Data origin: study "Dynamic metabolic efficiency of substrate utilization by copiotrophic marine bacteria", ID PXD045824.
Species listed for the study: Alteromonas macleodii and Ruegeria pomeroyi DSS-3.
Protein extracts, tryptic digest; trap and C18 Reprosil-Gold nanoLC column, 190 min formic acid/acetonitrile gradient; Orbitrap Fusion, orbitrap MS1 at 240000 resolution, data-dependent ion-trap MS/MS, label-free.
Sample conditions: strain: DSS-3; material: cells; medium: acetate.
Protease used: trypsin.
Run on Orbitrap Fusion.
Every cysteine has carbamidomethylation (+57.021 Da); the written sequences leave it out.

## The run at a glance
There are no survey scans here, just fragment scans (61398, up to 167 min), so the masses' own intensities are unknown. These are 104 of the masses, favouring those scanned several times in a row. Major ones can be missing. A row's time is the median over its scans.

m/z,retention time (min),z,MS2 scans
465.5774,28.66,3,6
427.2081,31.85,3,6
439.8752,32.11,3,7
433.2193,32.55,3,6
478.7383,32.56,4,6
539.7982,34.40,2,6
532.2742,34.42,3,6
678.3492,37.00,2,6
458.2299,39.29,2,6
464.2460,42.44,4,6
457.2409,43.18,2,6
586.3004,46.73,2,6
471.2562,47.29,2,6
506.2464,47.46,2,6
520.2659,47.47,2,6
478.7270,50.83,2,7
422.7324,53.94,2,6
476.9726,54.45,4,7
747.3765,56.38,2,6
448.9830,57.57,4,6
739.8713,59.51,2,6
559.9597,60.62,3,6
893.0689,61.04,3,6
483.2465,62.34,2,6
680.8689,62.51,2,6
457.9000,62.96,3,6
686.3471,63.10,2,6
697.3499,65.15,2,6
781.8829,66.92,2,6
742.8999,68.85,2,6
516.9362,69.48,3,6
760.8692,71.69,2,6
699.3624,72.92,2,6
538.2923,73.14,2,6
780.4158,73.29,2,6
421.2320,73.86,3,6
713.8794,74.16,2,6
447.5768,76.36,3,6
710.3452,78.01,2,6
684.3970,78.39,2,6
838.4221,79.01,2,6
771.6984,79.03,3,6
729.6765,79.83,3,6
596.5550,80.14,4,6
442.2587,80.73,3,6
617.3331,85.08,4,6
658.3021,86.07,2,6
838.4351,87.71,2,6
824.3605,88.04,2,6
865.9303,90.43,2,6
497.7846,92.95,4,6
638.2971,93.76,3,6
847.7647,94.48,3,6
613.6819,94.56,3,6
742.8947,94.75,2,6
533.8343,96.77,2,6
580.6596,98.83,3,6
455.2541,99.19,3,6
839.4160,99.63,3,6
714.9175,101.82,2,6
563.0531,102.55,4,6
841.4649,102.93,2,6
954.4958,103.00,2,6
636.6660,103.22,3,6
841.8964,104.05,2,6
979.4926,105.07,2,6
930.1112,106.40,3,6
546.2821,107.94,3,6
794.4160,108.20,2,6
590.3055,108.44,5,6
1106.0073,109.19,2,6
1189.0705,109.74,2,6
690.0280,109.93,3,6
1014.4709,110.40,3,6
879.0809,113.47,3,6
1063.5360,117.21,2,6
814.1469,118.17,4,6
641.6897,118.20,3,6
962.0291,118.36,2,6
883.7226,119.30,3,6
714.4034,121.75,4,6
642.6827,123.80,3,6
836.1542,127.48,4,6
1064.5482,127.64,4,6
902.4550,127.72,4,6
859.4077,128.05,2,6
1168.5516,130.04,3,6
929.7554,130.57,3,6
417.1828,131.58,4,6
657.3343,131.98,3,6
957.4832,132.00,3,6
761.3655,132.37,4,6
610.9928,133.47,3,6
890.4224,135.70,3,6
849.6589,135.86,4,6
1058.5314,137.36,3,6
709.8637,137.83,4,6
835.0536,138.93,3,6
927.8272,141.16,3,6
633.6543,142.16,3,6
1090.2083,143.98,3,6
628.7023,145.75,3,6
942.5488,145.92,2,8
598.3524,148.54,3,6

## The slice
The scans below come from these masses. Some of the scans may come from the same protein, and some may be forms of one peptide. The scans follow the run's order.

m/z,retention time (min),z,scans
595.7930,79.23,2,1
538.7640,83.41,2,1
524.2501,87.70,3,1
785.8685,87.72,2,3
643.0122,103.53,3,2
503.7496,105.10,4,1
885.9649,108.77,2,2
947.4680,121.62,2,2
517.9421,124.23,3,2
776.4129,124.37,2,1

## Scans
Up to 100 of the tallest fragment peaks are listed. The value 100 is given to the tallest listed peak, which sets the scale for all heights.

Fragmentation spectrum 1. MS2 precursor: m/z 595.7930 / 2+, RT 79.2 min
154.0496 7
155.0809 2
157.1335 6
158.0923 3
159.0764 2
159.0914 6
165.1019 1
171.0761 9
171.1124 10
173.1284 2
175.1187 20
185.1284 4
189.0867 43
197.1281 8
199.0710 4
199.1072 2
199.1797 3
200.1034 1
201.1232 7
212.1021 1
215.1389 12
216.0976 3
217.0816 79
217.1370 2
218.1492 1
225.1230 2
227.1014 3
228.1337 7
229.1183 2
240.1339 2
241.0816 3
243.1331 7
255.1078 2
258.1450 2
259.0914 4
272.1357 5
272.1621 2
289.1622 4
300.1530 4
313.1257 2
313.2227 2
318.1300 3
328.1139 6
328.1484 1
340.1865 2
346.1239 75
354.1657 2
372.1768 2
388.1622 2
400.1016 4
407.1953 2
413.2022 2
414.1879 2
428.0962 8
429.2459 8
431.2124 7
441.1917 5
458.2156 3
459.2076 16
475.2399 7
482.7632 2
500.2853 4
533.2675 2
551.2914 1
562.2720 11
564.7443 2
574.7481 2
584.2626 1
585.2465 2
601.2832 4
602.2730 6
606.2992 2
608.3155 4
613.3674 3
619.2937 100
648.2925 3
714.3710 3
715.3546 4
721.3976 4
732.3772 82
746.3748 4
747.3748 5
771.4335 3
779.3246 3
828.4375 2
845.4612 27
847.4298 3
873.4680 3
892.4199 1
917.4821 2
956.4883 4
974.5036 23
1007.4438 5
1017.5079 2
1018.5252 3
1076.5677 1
First choice: SEEIIGSWNR, probability 0.99
Source protein: Oxidoreductase, aldo/keto reductase family (SPO1433, Q5LTI1)
Ions assigned:
y1-NH3 158.0923
immonium W 159.0914
internal-IG 171.1124
y1 175.1187
a2 189.0867
b2-H2O 199.0710
internal-EI-CO 215.1389
b2 217.0816
internal-EI-H2O 225.1230
internal-IGS-H2O 240.1339
internal-EE-H2O 241.0816
internal-EI 243.1331
internal-IGS 258.1450
internal-EE 259.0914
y2-NH3 272.1357
y2 289.1622
a3 318.1300
b3-H2O 328.1139
b3 346.1239
internal-EEI-H2O 354.1657
internal-EEI 372.1768
internal-SWN 388.1622
a4 431.2124
y3-NH3 458.2156
b4 459.2076
y3 475.2399
y4 562.2720
y5-H2O 601.2832
y5-NH3 602.2730
y5 619.2937
y6-H2O 714.3710
y6-NH3 715.3546
y6 732.3772
y7-NH3 828.4375
y7 845.4612
y8-H2O 956.4883
y8 974.5036

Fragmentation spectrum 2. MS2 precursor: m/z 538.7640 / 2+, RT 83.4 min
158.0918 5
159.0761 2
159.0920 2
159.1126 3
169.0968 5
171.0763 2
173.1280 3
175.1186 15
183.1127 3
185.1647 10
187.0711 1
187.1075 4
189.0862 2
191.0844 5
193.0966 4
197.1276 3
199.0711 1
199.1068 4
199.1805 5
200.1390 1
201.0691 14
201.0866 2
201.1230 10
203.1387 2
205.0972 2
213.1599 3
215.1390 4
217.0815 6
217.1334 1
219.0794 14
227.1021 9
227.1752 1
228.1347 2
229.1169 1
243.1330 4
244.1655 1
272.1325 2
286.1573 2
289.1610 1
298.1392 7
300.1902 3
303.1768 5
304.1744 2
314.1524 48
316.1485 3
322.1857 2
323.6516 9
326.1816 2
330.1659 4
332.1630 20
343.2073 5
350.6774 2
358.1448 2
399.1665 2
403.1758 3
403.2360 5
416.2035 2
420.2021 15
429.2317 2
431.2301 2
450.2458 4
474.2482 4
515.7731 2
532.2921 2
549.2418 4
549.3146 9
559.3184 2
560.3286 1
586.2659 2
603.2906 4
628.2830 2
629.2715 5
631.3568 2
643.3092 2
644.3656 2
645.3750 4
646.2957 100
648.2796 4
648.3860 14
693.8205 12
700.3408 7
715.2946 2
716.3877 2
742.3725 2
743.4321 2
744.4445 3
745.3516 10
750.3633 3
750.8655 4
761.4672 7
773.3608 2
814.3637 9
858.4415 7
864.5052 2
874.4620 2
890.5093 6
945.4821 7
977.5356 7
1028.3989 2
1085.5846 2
First choice: MSLVPEMGGR, probability 0.99
Source protein: Oxidoreductase, aldo/keto reductase family (SPO1433, Q5LTI1)
Ions assigned:
y1-NH3 158.0918
internal-SL-CO 173.1280
y1 175.1186
internal-SL-H2O 183.1127
internal-LV-CO 185.1647
a2 191.0844
internal-VP 197.1276
internal-PE-CO 199.1068
b2-H2O 201.0691
internal-SL 201.1230
internal-LV 213.1599
b2 219.0794
internal-PE 227.1021
y3-NH3 272.1325
y3 289.1610
internal-SLV 300.1902
b3-H2O 314.1524
y6^2 323.6516
b3 332.1630
internal-PEM 358.1448
y4-NH3 403.1758
a4 403.2360
y4 420.2021
b4 431.2301
y5 549.2418
y6-H2O 628.2830
y6-NH3 629.2715
y6 646.2957
y8 858.4415
y9 945.4821

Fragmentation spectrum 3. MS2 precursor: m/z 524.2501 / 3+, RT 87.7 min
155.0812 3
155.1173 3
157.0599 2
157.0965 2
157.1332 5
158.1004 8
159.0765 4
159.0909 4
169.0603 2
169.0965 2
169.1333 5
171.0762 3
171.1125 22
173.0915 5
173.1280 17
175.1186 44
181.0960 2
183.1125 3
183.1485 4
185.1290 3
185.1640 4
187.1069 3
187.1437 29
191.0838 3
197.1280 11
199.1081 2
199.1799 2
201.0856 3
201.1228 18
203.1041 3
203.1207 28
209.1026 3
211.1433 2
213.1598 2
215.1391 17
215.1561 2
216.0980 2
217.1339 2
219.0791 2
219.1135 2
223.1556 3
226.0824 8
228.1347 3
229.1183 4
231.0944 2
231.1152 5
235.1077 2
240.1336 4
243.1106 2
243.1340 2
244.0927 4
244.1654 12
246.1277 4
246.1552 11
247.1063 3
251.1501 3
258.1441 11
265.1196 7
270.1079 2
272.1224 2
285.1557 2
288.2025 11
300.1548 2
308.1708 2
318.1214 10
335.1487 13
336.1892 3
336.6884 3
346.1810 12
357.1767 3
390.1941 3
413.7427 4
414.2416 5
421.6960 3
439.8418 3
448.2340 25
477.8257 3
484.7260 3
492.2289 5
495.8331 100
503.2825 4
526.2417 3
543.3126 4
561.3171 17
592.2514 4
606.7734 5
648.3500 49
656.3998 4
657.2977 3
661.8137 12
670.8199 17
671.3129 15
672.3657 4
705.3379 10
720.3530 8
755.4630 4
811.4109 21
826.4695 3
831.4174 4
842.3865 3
First choice: VASMQNEYSLLCR, probability 0.99
Source protein: Oxidoreductase, aldo/keto reductase family (SPO1433, Q5LTI1)
Ions assigned:
b2 171.1125
y1 175.1186
b3-H2O 240.1336
b3 258.1441
y2-NH3 318.1214
y2 335.1487
y3 448.2340
y4 561.3171
y5 648.3500
y10^2 657.2977
y6 811.4109

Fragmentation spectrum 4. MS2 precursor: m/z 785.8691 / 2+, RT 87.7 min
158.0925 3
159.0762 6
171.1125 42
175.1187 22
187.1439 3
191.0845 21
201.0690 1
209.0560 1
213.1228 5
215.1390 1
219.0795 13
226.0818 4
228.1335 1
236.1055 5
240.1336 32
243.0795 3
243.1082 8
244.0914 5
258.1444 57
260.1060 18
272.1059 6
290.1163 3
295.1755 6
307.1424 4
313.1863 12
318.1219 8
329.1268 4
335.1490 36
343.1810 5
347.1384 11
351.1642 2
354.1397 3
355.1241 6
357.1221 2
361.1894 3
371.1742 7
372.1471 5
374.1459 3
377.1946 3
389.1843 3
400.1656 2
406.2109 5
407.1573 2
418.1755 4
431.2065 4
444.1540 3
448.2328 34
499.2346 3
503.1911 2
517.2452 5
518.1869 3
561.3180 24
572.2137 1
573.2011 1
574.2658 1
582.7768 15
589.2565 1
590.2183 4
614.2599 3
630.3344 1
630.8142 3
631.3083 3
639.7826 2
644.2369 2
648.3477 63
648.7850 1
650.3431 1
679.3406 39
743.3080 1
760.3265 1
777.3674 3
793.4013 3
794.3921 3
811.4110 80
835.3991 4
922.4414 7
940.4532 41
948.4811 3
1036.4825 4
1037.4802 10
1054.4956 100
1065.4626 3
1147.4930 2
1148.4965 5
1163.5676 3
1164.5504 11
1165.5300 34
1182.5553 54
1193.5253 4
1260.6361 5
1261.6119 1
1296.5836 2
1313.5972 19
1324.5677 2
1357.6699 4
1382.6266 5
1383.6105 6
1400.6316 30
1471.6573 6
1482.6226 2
The same neutral mass as scan 3, in a different charge state and at about the same time. Shared peaks include that scan's b2, b3, y1, y2, y3, y4, y5 and y6.
First choice: VASMQNEYSLLCR, probability 0.99
Source protein: Oxidoreductase, aldo/keto reductase family (SPO1433, Q5LTI1)
Ions assigned:
y1-NH3 158.0925
internal-AS 159.0762
b2 171.1125
y1 175.1187
internal-SM-CO 191.0845
internal-SM-H2O 201.0690
internal-SM 219.0795
internal-NE-H2O 226.0818
b3-H2O 240.1336
internal-QN 243.1082
internal-NE 244.0914
b3 258.1444
internal-MQ 260.1060
internal-ASM-H2O 272.1059
internal-ASM 290.1163
y2-NH3 318.1219
internal-SMQ-H2O 329.1268
y2 335.1490
internal-SMQ 347.1384
a4 361.1894
b4-H2O 371.1742
internal-MQN 374.1459
b4 389.1843
y6^2 406.2109
internal-NEY 407.1573
internal-ASMQ 418.1755
y3-NH3 431.2065
y3 448.2328
b5-H2O 499.2346
internal-MQNE 503.1911
b5 517.2452
y4 561.3180
y9-H2O^2 582.7768
b6-NH3 614.2599
y5-H2O 630.3344
y5 648.3477
y10-NH3^2 648.7850
b7-NH3 743.3080
b7 760.3265
y6-H2O 793.4013
y6-NH3 794.3921
y6 811.4110
y7-H2O 922.4414
y7 940.4532
y8-H2O 1036.4825
y8 1054.4956
y9-H2O 1164.5504
y9-NH3 1165.5300
y9 1182.5553
y10 1313.5972
y11-H2O 1382.6266
y11-NH3 1383.6105
y11 1400.6316
y12 1471.6573
Looks chimeric with: TLPPSQIETIDMAR (2+), giving b2 215.1390, y3 377.1946, y7 835.3991, y8 948.4811, y10 1163.5676, y12 1357.6699

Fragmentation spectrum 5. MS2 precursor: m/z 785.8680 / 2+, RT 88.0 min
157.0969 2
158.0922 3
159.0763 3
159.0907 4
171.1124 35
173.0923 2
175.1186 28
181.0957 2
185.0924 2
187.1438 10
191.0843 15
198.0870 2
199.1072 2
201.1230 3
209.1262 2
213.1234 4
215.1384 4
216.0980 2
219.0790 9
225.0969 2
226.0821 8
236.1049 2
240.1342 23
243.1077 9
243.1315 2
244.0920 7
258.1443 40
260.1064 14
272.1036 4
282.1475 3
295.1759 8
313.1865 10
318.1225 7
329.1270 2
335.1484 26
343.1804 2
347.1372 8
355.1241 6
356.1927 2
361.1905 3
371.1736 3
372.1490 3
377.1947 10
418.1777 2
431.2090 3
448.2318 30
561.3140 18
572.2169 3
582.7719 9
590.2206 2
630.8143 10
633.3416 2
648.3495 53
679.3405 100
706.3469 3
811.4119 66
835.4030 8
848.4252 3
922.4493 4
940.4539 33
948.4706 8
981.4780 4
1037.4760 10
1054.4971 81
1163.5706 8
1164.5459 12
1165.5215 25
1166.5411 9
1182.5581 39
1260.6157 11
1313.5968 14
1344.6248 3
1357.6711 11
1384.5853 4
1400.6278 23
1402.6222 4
The same precursor as scan 4 and at about the same time. The peaks in common include that scan's y4, y5, y6, y7, y8, y9, y10 and y11.
First choice: VASMQNEYSLLCR, probability 0.99
Source protein: Oxidoreductase, aldo/keto reductase family (SPO1433, Q5LTI1)
Ions assigned:
y1-NH3 158.0922
internal-AS 159.0763
b2 171.1124
y1 175.1186
internal-SM-CO 191.0843
internal-SL 201.1230
internal-NE-CO 216.0980
internal-SM 219.0790
internal-NE-H2O 226.0821
b3-H2O 240.1342
internal-QN 243.1077
internal-NE 244.0920
b3 258.1443
internal-MQ 260.1064
y2-NH3 318.1225
internal-SMQ-H2O 329.1270
y2 335.1484
internal-SMQ 347.1372
b4-H2O 371.1736
internal-QNE 372.1490
internal-ASMQ 418.1777
y3-NH3 431.2090
y3 448.2318
y4 561.3140
y9-H2O^2 582.7719
y5 648.3495
y6 811.4119
y7-H2O 922.4493
y7 940.4539
y8-NH3 1037.4760
y8 1054.4971
y9-H2O 1164.5459
y9-NH3 1165.5215
y9 1182.5581
y10 1313.5968
y11 1400.6278
Looks chimeric with: TLPPSQIETIDMAR (2+), giving b2 215.1384, y3 377.1947, y10 1163.5706, y11 1260.6157, y12 1357.6711

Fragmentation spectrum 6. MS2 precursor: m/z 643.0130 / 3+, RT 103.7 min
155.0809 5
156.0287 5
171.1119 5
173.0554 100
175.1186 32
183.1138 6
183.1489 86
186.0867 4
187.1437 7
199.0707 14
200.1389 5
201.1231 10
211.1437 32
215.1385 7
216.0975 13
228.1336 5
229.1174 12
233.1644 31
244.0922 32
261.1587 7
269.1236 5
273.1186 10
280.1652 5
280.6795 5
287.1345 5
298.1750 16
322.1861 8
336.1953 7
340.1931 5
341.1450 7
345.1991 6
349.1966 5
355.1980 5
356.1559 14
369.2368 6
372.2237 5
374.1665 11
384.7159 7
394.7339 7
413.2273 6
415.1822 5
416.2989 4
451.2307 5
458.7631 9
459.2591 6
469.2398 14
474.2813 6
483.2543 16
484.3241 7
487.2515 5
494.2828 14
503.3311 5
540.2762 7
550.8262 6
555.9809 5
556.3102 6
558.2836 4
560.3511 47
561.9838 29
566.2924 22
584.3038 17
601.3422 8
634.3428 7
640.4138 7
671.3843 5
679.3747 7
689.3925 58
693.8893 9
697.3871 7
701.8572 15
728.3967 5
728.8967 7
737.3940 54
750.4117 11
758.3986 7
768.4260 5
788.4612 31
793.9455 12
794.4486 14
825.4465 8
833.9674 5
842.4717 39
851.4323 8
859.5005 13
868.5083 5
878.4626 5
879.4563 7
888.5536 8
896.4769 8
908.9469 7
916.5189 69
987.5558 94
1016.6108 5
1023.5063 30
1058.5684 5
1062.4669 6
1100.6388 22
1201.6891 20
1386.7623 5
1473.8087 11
First choice: DGAPISGQTIAGAVEGSLKR, probability 0.99
Source protein: Oxidoreductase, aldo/keto reductase family (SPO1433, Q5LTI1)
Ions assigned:
internal-AV 171.1119
b2 173.0554
y1 175.1186
internal-IS-H2O 183.1138
internal-PI-CO 183.1489
internal-GQ 186.0867
internal-TI-CO 187.1437
y3-NH3^2 200.1389
internal-IS 201.1231
internal-PI 211.1437
internal-TI 215.1385
a3 216.0975
internal-GAV 228.1336
internal-VE 229.1174
b3 244.0922
internal-GQT-H2O 269.1236
internal-SGQ 273.1186
internal-PIS-H2O 280.1652
y5^2 280.6795
internal-GQT 287.1345
internal-PIS 298.1750
y6-H2O^2 336.1953
b4 341.1450
y6^2 345.1991
internal-PISG 355.1980
internal-SGQT 374.1665
y7^2 394.7339
y3 416.2989
y9^2 458.7631
internal-PISGQ 483.2543
y10^2 494.2828
y4 503.3311
y11^2 550.8262
y5 560.3511
y17^3 561.9838
internal-PISGQT 584.3038
y12^2 601.3422
y6-H2O 671.3843
y6 689.3925
y14^2 693.8893
y15-H2O^2 728.3967
y15-NH3^2 728.8967
y7 788.4612
y16^2 793.9455
y16^2 13C 794.4486
y17^2 842.4717
y8 859.5005
y9 916.5189
y10 987.5558
y11 1100.6388
y12 1201.6891
y14 1386.7623
y15 1473.8087

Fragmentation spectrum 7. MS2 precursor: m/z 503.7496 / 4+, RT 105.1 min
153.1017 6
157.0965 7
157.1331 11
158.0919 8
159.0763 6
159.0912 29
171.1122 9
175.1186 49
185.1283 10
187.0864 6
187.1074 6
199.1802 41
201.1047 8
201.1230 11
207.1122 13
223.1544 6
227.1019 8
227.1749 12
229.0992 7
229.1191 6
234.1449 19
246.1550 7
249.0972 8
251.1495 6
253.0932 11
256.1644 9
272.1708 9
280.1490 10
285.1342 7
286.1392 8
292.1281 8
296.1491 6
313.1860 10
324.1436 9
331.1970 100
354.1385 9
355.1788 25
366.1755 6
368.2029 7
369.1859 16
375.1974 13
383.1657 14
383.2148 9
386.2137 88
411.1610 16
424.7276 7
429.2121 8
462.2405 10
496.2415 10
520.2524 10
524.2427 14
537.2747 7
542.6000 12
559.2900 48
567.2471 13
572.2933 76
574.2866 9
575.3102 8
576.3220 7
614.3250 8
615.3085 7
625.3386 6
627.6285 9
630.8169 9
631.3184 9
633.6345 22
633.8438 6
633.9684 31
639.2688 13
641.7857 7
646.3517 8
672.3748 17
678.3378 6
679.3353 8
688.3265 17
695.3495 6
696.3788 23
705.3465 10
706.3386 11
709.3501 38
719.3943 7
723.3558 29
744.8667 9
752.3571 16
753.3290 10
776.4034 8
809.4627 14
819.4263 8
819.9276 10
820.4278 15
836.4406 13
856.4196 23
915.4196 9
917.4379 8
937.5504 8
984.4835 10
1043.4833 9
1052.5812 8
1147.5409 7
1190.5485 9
First choice: LGTDHIDLYQFHWPNR, probability 0.99
Source protein: Oxidoreductase, aldo/keto reductase family (SPO1433, Q5LTI1)
Ions assigned:
b2-H2O 153.1017
y1-NH3 158.0919
immonium W 159.0912
b2 171.1122
y1 175.1186
internal-TDH 354.1385
y5^2 355.1788
internal-DHI 366.1755
y3-H2O 368.2029
y3-NH3 369.1859
y3 386.2137
internal-GTDH 411.1610
b5 524.2427
y12^3 542.6000
y4 572.2933
y9^2 630.8169
y9^2 13C 631.3184
y15^3 633.6345
y15^3 13C 633.9684
y10^2 688.3265
y5 709.3501
y11^2 744.8667
b7 752.3571
y6 856.4196
y7 984.4835
y8 1147.5409

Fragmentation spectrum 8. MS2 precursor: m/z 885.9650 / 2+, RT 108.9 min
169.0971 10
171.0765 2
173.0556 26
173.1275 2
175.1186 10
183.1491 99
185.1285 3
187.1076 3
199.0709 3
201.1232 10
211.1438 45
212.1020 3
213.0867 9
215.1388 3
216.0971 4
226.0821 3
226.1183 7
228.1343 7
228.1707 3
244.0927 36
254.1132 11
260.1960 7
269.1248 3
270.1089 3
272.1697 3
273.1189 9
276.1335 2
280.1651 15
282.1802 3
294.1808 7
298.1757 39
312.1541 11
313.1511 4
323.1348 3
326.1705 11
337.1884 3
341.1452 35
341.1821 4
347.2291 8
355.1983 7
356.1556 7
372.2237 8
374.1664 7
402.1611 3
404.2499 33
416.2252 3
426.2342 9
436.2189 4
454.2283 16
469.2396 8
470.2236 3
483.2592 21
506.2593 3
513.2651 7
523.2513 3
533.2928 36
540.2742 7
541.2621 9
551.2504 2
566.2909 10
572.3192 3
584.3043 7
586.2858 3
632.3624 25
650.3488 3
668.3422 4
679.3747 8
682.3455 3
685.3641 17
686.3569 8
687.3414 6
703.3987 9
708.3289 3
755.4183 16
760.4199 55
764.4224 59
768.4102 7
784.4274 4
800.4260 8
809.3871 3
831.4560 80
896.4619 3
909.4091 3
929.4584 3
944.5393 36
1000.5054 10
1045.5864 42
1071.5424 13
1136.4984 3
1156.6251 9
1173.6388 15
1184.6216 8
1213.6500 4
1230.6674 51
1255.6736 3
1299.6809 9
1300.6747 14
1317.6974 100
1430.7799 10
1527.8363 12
Compared with scan 6, the neutral mass is about 156.10 Da lighter. The peaks in common include that scan's b2, b3 and b4. Moved by the same mass: scan 6's y3 to 260.1960 (y2 here), y4 to 347.2291 (y3 here), y5 to 404.2499 (y4 here), y6 to 533.2928 (y5 here), y7 to 632.3624 (y6 here).
First choice: DGAPISGQTIAGAVEGSLK, probability 0.99
Source protein: Oxidoreductase, aldo/keto reductase family (SPO1433, Q5LTI1)
Ions assigned:
internal-AP 169.0971
b2 173.0556
internal-IS-CO 173.1275
internal-PI-CO 183.1491
internal-IA 185.1285
internal-IS 201.1232
internal-PI 211.1438
internal-TI 215.1388
a3 216.0971
b3-H2O 226.0821
internal-GAP 226.1183
internal-GAV 228.1343
b3 244.0927
y2 260.1960
internal-SGQ 273.1189
internal-PIS-H2O 280.1651
internal-API 282.1802
internal-PIS 298.1757
a4 313.1511
b4-H2O 323.1348
b4 341.1452
y3 347.2291
internal-PISG 355.1983
internal-SGQT 374.1664
y4 404.2499
a5 426.2342
b5-H2O 436.2189
b5 454.2283
internal-PISGQ 483.2592
a6 513.2651
b6-H2O 523.2513
y5 533.2928
b6 541.2621
internal-PISGQT 584.3043
y6 632.3624
y14-H2O^2 650.3488
y7 703.3987
b8-H2O 708.3289
y16-H2O^2 755.4183
y8 760.4199
y16^2 764.4224
y9 831.4560
y10 944.5393
y11 1045.5864
y12-NH3 1156.6251
y12 1173.6388
y13-NH3 1213.6500
y13 1230.6674
y14-H2O 1299.6809
y14-NH3 1300.6747
y14 1317.6974
y15 1430.7799
y16 1527.8363

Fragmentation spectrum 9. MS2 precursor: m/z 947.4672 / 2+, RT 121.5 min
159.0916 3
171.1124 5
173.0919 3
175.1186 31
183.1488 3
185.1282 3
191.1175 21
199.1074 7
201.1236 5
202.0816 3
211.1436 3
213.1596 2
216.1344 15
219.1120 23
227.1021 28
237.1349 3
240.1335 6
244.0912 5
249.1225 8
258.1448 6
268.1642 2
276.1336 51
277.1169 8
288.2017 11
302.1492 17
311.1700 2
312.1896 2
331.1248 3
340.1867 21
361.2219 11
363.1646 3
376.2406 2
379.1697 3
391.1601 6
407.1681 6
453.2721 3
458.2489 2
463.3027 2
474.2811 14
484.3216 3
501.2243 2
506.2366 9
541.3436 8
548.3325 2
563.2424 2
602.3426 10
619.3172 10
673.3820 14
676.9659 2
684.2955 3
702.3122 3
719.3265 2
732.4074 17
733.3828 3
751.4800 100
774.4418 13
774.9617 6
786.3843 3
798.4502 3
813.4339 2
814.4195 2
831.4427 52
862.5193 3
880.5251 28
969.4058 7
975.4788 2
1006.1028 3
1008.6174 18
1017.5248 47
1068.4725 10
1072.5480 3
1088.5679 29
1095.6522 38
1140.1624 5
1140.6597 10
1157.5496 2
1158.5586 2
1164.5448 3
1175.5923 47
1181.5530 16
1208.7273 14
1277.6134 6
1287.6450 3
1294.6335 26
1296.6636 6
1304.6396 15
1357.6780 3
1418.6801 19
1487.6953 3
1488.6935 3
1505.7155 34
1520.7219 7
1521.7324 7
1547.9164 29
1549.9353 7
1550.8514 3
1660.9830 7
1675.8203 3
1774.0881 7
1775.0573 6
First choice: AFGLSNESAWGTAQWLR, probability 0.99
Source protein: Oxidoreductase, aldo/keto reductase family (SPO1433, Q5LTI1)
Ions assigned:
immonium W 159.0916
internal-GL 171.1124
y1 175.1186
a2 191.1175
internal-LS 201.1236
internal-SN 202.0816
b2 219.1120
internal-GLS-H2O 240.1335
internal-NE 244.0912
internal-GLS 258.1448
b3 276.1336
y2 288.2017
internal-SNE 331.1248
y3 474.2811
y4 602.3426
y5 673.3820
b7-NH3 702.3122
b7 719.3265
y7-H2O 813.4339
y7-NH3 814.4195
y7 831.4427
y8 1017.5248
y9 1088.5679
y10-NH3 1158.5586
y10 1175.5923
y11 1304.6396
y12 1418.6801
y13-H2O 1487.6953
y13-NH3 1488.6935
y13 1505.7155
y15 1675.8203
Looks chimeric with: ATFENPGDHVLLPEIISKEPLGPLVR (3+), giving b2 173.0919, y4 484.3216, y5 541.3436, b5 563.2424, y7 751.4800, y8 880.5251, b9 969.4058, y9 1008.6174, b10 1068.4725, y10 1095.6522, b11 1181.5530, y11 1208.7273, b12 1294.6335, y14 1547.9164, y16 1774.0881

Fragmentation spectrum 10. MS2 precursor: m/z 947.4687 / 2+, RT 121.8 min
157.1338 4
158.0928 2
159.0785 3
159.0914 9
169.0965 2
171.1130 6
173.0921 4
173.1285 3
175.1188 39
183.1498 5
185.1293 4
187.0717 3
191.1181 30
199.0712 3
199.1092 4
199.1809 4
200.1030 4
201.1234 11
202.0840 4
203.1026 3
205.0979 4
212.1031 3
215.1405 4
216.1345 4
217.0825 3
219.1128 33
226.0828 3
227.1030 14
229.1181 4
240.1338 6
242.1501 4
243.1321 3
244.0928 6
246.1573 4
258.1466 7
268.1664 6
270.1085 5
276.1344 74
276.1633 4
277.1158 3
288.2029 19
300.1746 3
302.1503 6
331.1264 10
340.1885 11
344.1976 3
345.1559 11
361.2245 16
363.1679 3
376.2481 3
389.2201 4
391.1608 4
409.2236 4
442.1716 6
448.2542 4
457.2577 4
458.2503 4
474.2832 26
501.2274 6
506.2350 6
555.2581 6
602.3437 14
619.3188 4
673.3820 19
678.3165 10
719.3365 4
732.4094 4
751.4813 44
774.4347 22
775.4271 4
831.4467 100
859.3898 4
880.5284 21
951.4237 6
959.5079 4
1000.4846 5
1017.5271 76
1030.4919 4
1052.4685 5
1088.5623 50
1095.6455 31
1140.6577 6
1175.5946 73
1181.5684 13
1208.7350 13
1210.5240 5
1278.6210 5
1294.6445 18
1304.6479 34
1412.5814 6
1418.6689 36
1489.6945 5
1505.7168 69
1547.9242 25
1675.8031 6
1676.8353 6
The same precursor as scan 9 and at about the same time. The peaks in common include scan 9's y7, y8, y9, y10, y11, y12, y13 and y15.
First choice: AFGLSNESAWGTAQWLR, probability 0.99
Source protein: Oxidoreductase, aldo/keto reductase family (SPO1433, Q5LTI1)
Ions assigned:
y1-NH3 158.0928
immonium W 159.0914
internal-GL 171.1130
internal-LS-CO 173.1285
y1 175.1188
a2 191.1181
internal-ES-H2O 199.0712
internal-AQ 200.1030
internal-LS 201.1234
internal-SN 202.0840
internal-FG 205.0979
internal-ES 217.0825
b2 219.1128
internal-NE-H2O 226.0828
internal-GLS-H2O 240.1338
internal-NE 244.0928
internal-GLS 258.1466
b3 276.1344
y2 288.2029
internal-SNE 331.1264
internal-SAW 345.1559
a4 361.2245
b4 389.2201
y3-NH3 457.2577
y3 474.2832
y4 602.3437
y5 673.3820
b7 719.3365
y6 774.4347
y7 831.4467
b9-H2O 859.3898
y8 1017.5271
y9 1088.5623
y10 1175.5946
y11 1304.6479
y12 1418.6689
y13 1505.7168
y15 1675.8031
Looks chimeric with: ATFENPGDHVLLPEIISKEPLGPLVR (3+), giving b2 173.0921, y7 751.4813, y8 880.5284, y10 1095.6455, y11 1208.7350, b12 1294.6445, y14 1547.9242

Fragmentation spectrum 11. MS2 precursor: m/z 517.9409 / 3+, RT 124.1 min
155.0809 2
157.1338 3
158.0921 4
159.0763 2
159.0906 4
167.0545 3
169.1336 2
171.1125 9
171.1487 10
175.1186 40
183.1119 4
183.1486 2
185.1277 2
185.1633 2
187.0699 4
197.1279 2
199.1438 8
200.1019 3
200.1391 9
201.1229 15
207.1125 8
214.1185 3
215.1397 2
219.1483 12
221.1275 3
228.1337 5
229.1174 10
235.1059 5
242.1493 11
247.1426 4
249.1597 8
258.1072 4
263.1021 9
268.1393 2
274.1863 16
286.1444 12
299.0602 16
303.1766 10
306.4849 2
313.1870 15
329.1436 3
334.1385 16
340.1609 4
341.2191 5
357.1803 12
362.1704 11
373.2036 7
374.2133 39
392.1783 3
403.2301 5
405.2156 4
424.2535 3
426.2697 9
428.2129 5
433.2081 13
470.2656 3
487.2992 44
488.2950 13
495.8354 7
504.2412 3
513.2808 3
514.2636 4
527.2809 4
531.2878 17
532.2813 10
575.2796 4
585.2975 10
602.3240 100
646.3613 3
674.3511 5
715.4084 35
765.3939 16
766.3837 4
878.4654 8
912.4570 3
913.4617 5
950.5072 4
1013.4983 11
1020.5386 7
First choice: VFDAVAAYLDIAQR, probability 0.99
Source protein: Oxidoreductase, aldo/keto reductase family (SPO1433, Q5LTI1)
Ions assigned:
internal-IA-CO 157.1338
y1-NH3 158.0921
internal-DA-CO 159.0763
internal-AV 171.1125
y1 175.1186
internal-IA 185.1277
internal-DA 187.0699
internal-AQ 200.1019
internal-LD-CO 201.1229
internal-AY-CO 207.1125
a2 219.1483
internal-LD 229.1174
internal-AY 235.1059
internal-AVA 242.1493
b2 247.1426
internal-FD 263.1021
y2 303.1766
internal-IAQ 313.1870
internal-FDA 334.1385
b3 362.1704
y3 374.2133
internal-YLD 392.1783
a4 405.2156
internal-DIAQ 428.2129
b4 433.2081
y4-NH3 470.2656
y4 487.2992
b5-H2O 514.2636
b5 532.2813
b6-H2O 585.2975
y5 602.3240
b7 674.3511
y6 715.4084
y7 878.4654
b9 950.5072
y9 1020.5386

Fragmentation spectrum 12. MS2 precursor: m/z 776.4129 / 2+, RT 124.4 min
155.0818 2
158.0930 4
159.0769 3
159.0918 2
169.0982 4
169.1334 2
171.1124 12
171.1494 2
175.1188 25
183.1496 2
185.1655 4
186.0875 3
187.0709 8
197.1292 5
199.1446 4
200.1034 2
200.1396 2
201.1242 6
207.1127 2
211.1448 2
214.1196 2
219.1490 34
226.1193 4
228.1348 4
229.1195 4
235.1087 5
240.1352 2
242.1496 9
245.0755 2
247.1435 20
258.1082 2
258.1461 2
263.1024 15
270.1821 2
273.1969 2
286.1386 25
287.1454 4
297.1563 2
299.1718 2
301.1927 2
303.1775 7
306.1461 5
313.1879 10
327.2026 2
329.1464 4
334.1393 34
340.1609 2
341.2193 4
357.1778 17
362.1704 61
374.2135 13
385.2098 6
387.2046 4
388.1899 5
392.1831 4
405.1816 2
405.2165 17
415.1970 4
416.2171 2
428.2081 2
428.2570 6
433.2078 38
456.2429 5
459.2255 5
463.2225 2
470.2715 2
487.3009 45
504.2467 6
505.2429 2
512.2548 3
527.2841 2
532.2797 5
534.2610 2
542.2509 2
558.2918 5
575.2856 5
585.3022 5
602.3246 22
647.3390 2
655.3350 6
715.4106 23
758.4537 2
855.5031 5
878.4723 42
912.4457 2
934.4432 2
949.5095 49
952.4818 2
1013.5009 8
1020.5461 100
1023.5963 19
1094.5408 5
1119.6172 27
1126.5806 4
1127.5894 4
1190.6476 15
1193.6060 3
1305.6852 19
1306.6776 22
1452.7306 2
Same neutral mass as scan 11, at another charge and at about the same time. Shared peaks include that scan's y1, y2, y3, y4, y5, y6, y7 and y9.
First choice: VFDAVAAYLDIAQR, probability 0.99
Source protein: Oxidoreductase, aldo/keto reductase family (SPO1433, Q5LTI1)
Ions assigned:
y1-NH3 158.0930
internal-DA-CO 159.0769
internal-AV 171.1124
y1 175.1188
internal-DA 187.0709
internal-AQ 200.1034
internal-LD-CO 201.1242
internal-AY-CO 207.1127
a2 219.1490
internal-LD 229.1195
internal-AY 235.1087
internal-AVA 242.1496
b2 247.1435
internal-FD 263.1024
internal-DAV 286.1386
y2 303.1775
internal-AAY 306.1461
internal-IAQ 313.1879
internal-FDA 334.1393
internal-DAVA 357.1778
b3 362.1704
y3 374.2135
internal-YLD 392.1831
b4-H2O 415.1970
b4 433.2078
y4-NH3 470.2715
y4 487.3009
b5 532.2797
b6-H2O 585.3022
y5 602.3246
y6 715.4106
y7 878.4723
y8 949.5095
y9 1020.5461
y10 1119.6172
y11 1190.6476
y12 1305.6852
y12 13C 1306.6776
Looks chimeric with: AFWHLPEAAAVLPAPGASALIAR (3+), giving b4 542.2509, b5 655.3350, y8 758.4537, y9 855.5031, y11 1023.5963, b10 1094.5408, b11 1193.6060

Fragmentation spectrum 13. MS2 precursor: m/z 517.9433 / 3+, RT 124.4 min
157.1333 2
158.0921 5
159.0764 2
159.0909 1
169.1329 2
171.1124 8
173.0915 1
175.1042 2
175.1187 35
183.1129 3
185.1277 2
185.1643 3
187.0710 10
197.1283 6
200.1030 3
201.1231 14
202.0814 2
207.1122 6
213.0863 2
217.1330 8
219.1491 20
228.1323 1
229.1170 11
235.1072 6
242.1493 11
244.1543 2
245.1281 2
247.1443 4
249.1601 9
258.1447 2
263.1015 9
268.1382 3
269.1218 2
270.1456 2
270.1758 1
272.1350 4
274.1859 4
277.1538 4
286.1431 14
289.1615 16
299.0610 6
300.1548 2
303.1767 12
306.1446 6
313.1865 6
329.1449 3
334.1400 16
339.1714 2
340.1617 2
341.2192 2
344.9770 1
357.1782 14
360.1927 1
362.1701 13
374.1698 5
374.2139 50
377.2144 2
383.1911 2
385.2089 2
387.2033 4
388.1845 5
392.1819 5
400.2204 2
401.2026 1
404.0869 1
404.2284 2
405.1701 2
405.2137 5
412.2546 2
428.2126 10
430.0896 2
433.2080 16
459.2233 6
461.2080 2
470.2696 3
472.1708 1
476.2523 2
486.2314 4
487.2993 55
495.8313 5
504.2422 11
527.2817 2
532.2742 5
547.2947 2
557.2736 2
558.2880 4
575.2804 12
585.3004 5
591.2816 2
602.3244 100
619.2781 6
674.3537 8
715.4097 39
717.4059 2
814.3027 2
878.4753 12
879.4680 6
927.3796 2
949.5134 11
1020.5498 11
Same neutral mass as scan 12, at another charge and at about the same time. The peaks in common include that scan's y2, y3, y4, y5, y6, y7, y8 and y9.
First choice: VFDAVAAYLDIAQR, probability 0.99
Source protein: Oxidoreductase, aldo/keto reductase family (SPO1433, Q5LTI1)
Ions assigned:
internal-IA-CO 157.1333
y1-NH3 158.0921
internal-DA-CO 159.0764
internal-AV 171.1124
y1 175.1187
internal-IA 185.1277
internal-DA 187.0710
internal-AQ 200.1030
internal-LD-CO 201.1231
internal-AY-CO 207.1122
a2 219.1491
internal-LD 229.1170
internal-AY 235.1072
internal-AVA 242.1493
y4^2 244.1543
b2 247.1443
internal-YL-CO 249.1601
internal-FD 263.1015
internal-YL 277.1538
internal-DIA 300.1548
y2 303.1767
internal-AAY 306.1446
internal-IAQ 313.1865
internal-FDA 334.1400
internal-DAVA 357.1782
b3 362.1701
y3 374.2139
internal-YLD 392.1819
a4 405.2137
internal-DIAQ 428.2126
b4 433.2080
y4-NH3 470.2696
y4 487.2993
b5 532.2742
b6-H2O 585.3004
y5 602.3244
b7 674.3537
y6 715.4097
y7 878.4753
y8 949.5134
y9 1020.5498

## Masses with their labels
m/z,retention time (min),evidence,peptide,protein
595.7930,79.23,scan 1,SEEIIGSWNR,"Oxidoreductase, aldo/keto reductase family (Q5LTI1)"
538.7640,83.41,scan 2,MSLVPEMGGR,"Oxidoreductase, aldo/keto reductase family (Q5LTI1)"
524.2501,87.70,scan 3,VASMQNEYSLLCR,"Oxidoreductase, aldo/keto reductase family (Q5LTI1)"
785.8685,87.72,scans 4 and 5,VASMQNEYSLLCR,"Oxidoreductase, aldo/keto reductase family (Q5LTI1)"
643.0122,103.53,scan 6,DGAPISGQTIAGAVEGSLKR,"Oxidoreductase, aldo/keto reductase family (Q5LTI1)"
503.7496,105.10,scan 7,LGTDHIDLYQFHWPNR,"Oxidoreductase, aldo/keto reductase family (Q5LTI1)"
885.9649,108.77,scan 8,DGAPISGQTIAGAVEGSLK,"Oxidoreductase, aldo/keto reductase family (Q5LTI1)"
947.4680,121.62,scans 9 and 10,AFGLSNESAWGTAQWLR,"Oxidoreductase, aldo/keto reductase family (Q5LTI1)"
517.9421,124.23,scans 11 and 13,VFDAVAAYLDIAQR,"Oxidoreductase, aldo/keto reductase family (Q5LTI1)"
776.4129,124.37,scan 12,VFDAVAAYLDIAQR,"Oxidoreductase, aldo/keto reductase family (Q5LTI1)"

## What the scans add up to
- Scans 1, 2, 3, 4, 5, 6, 7, 8, 9, 10, 11, 12 and 13: 8 peptides of Oxidoreductase, aldo/keto reductase family (SPO1433, Q5LTI1). These scans cover residues 66-75, 100-135, 178-194, 204-216, 259-268 and 273-286 of its 348 residues.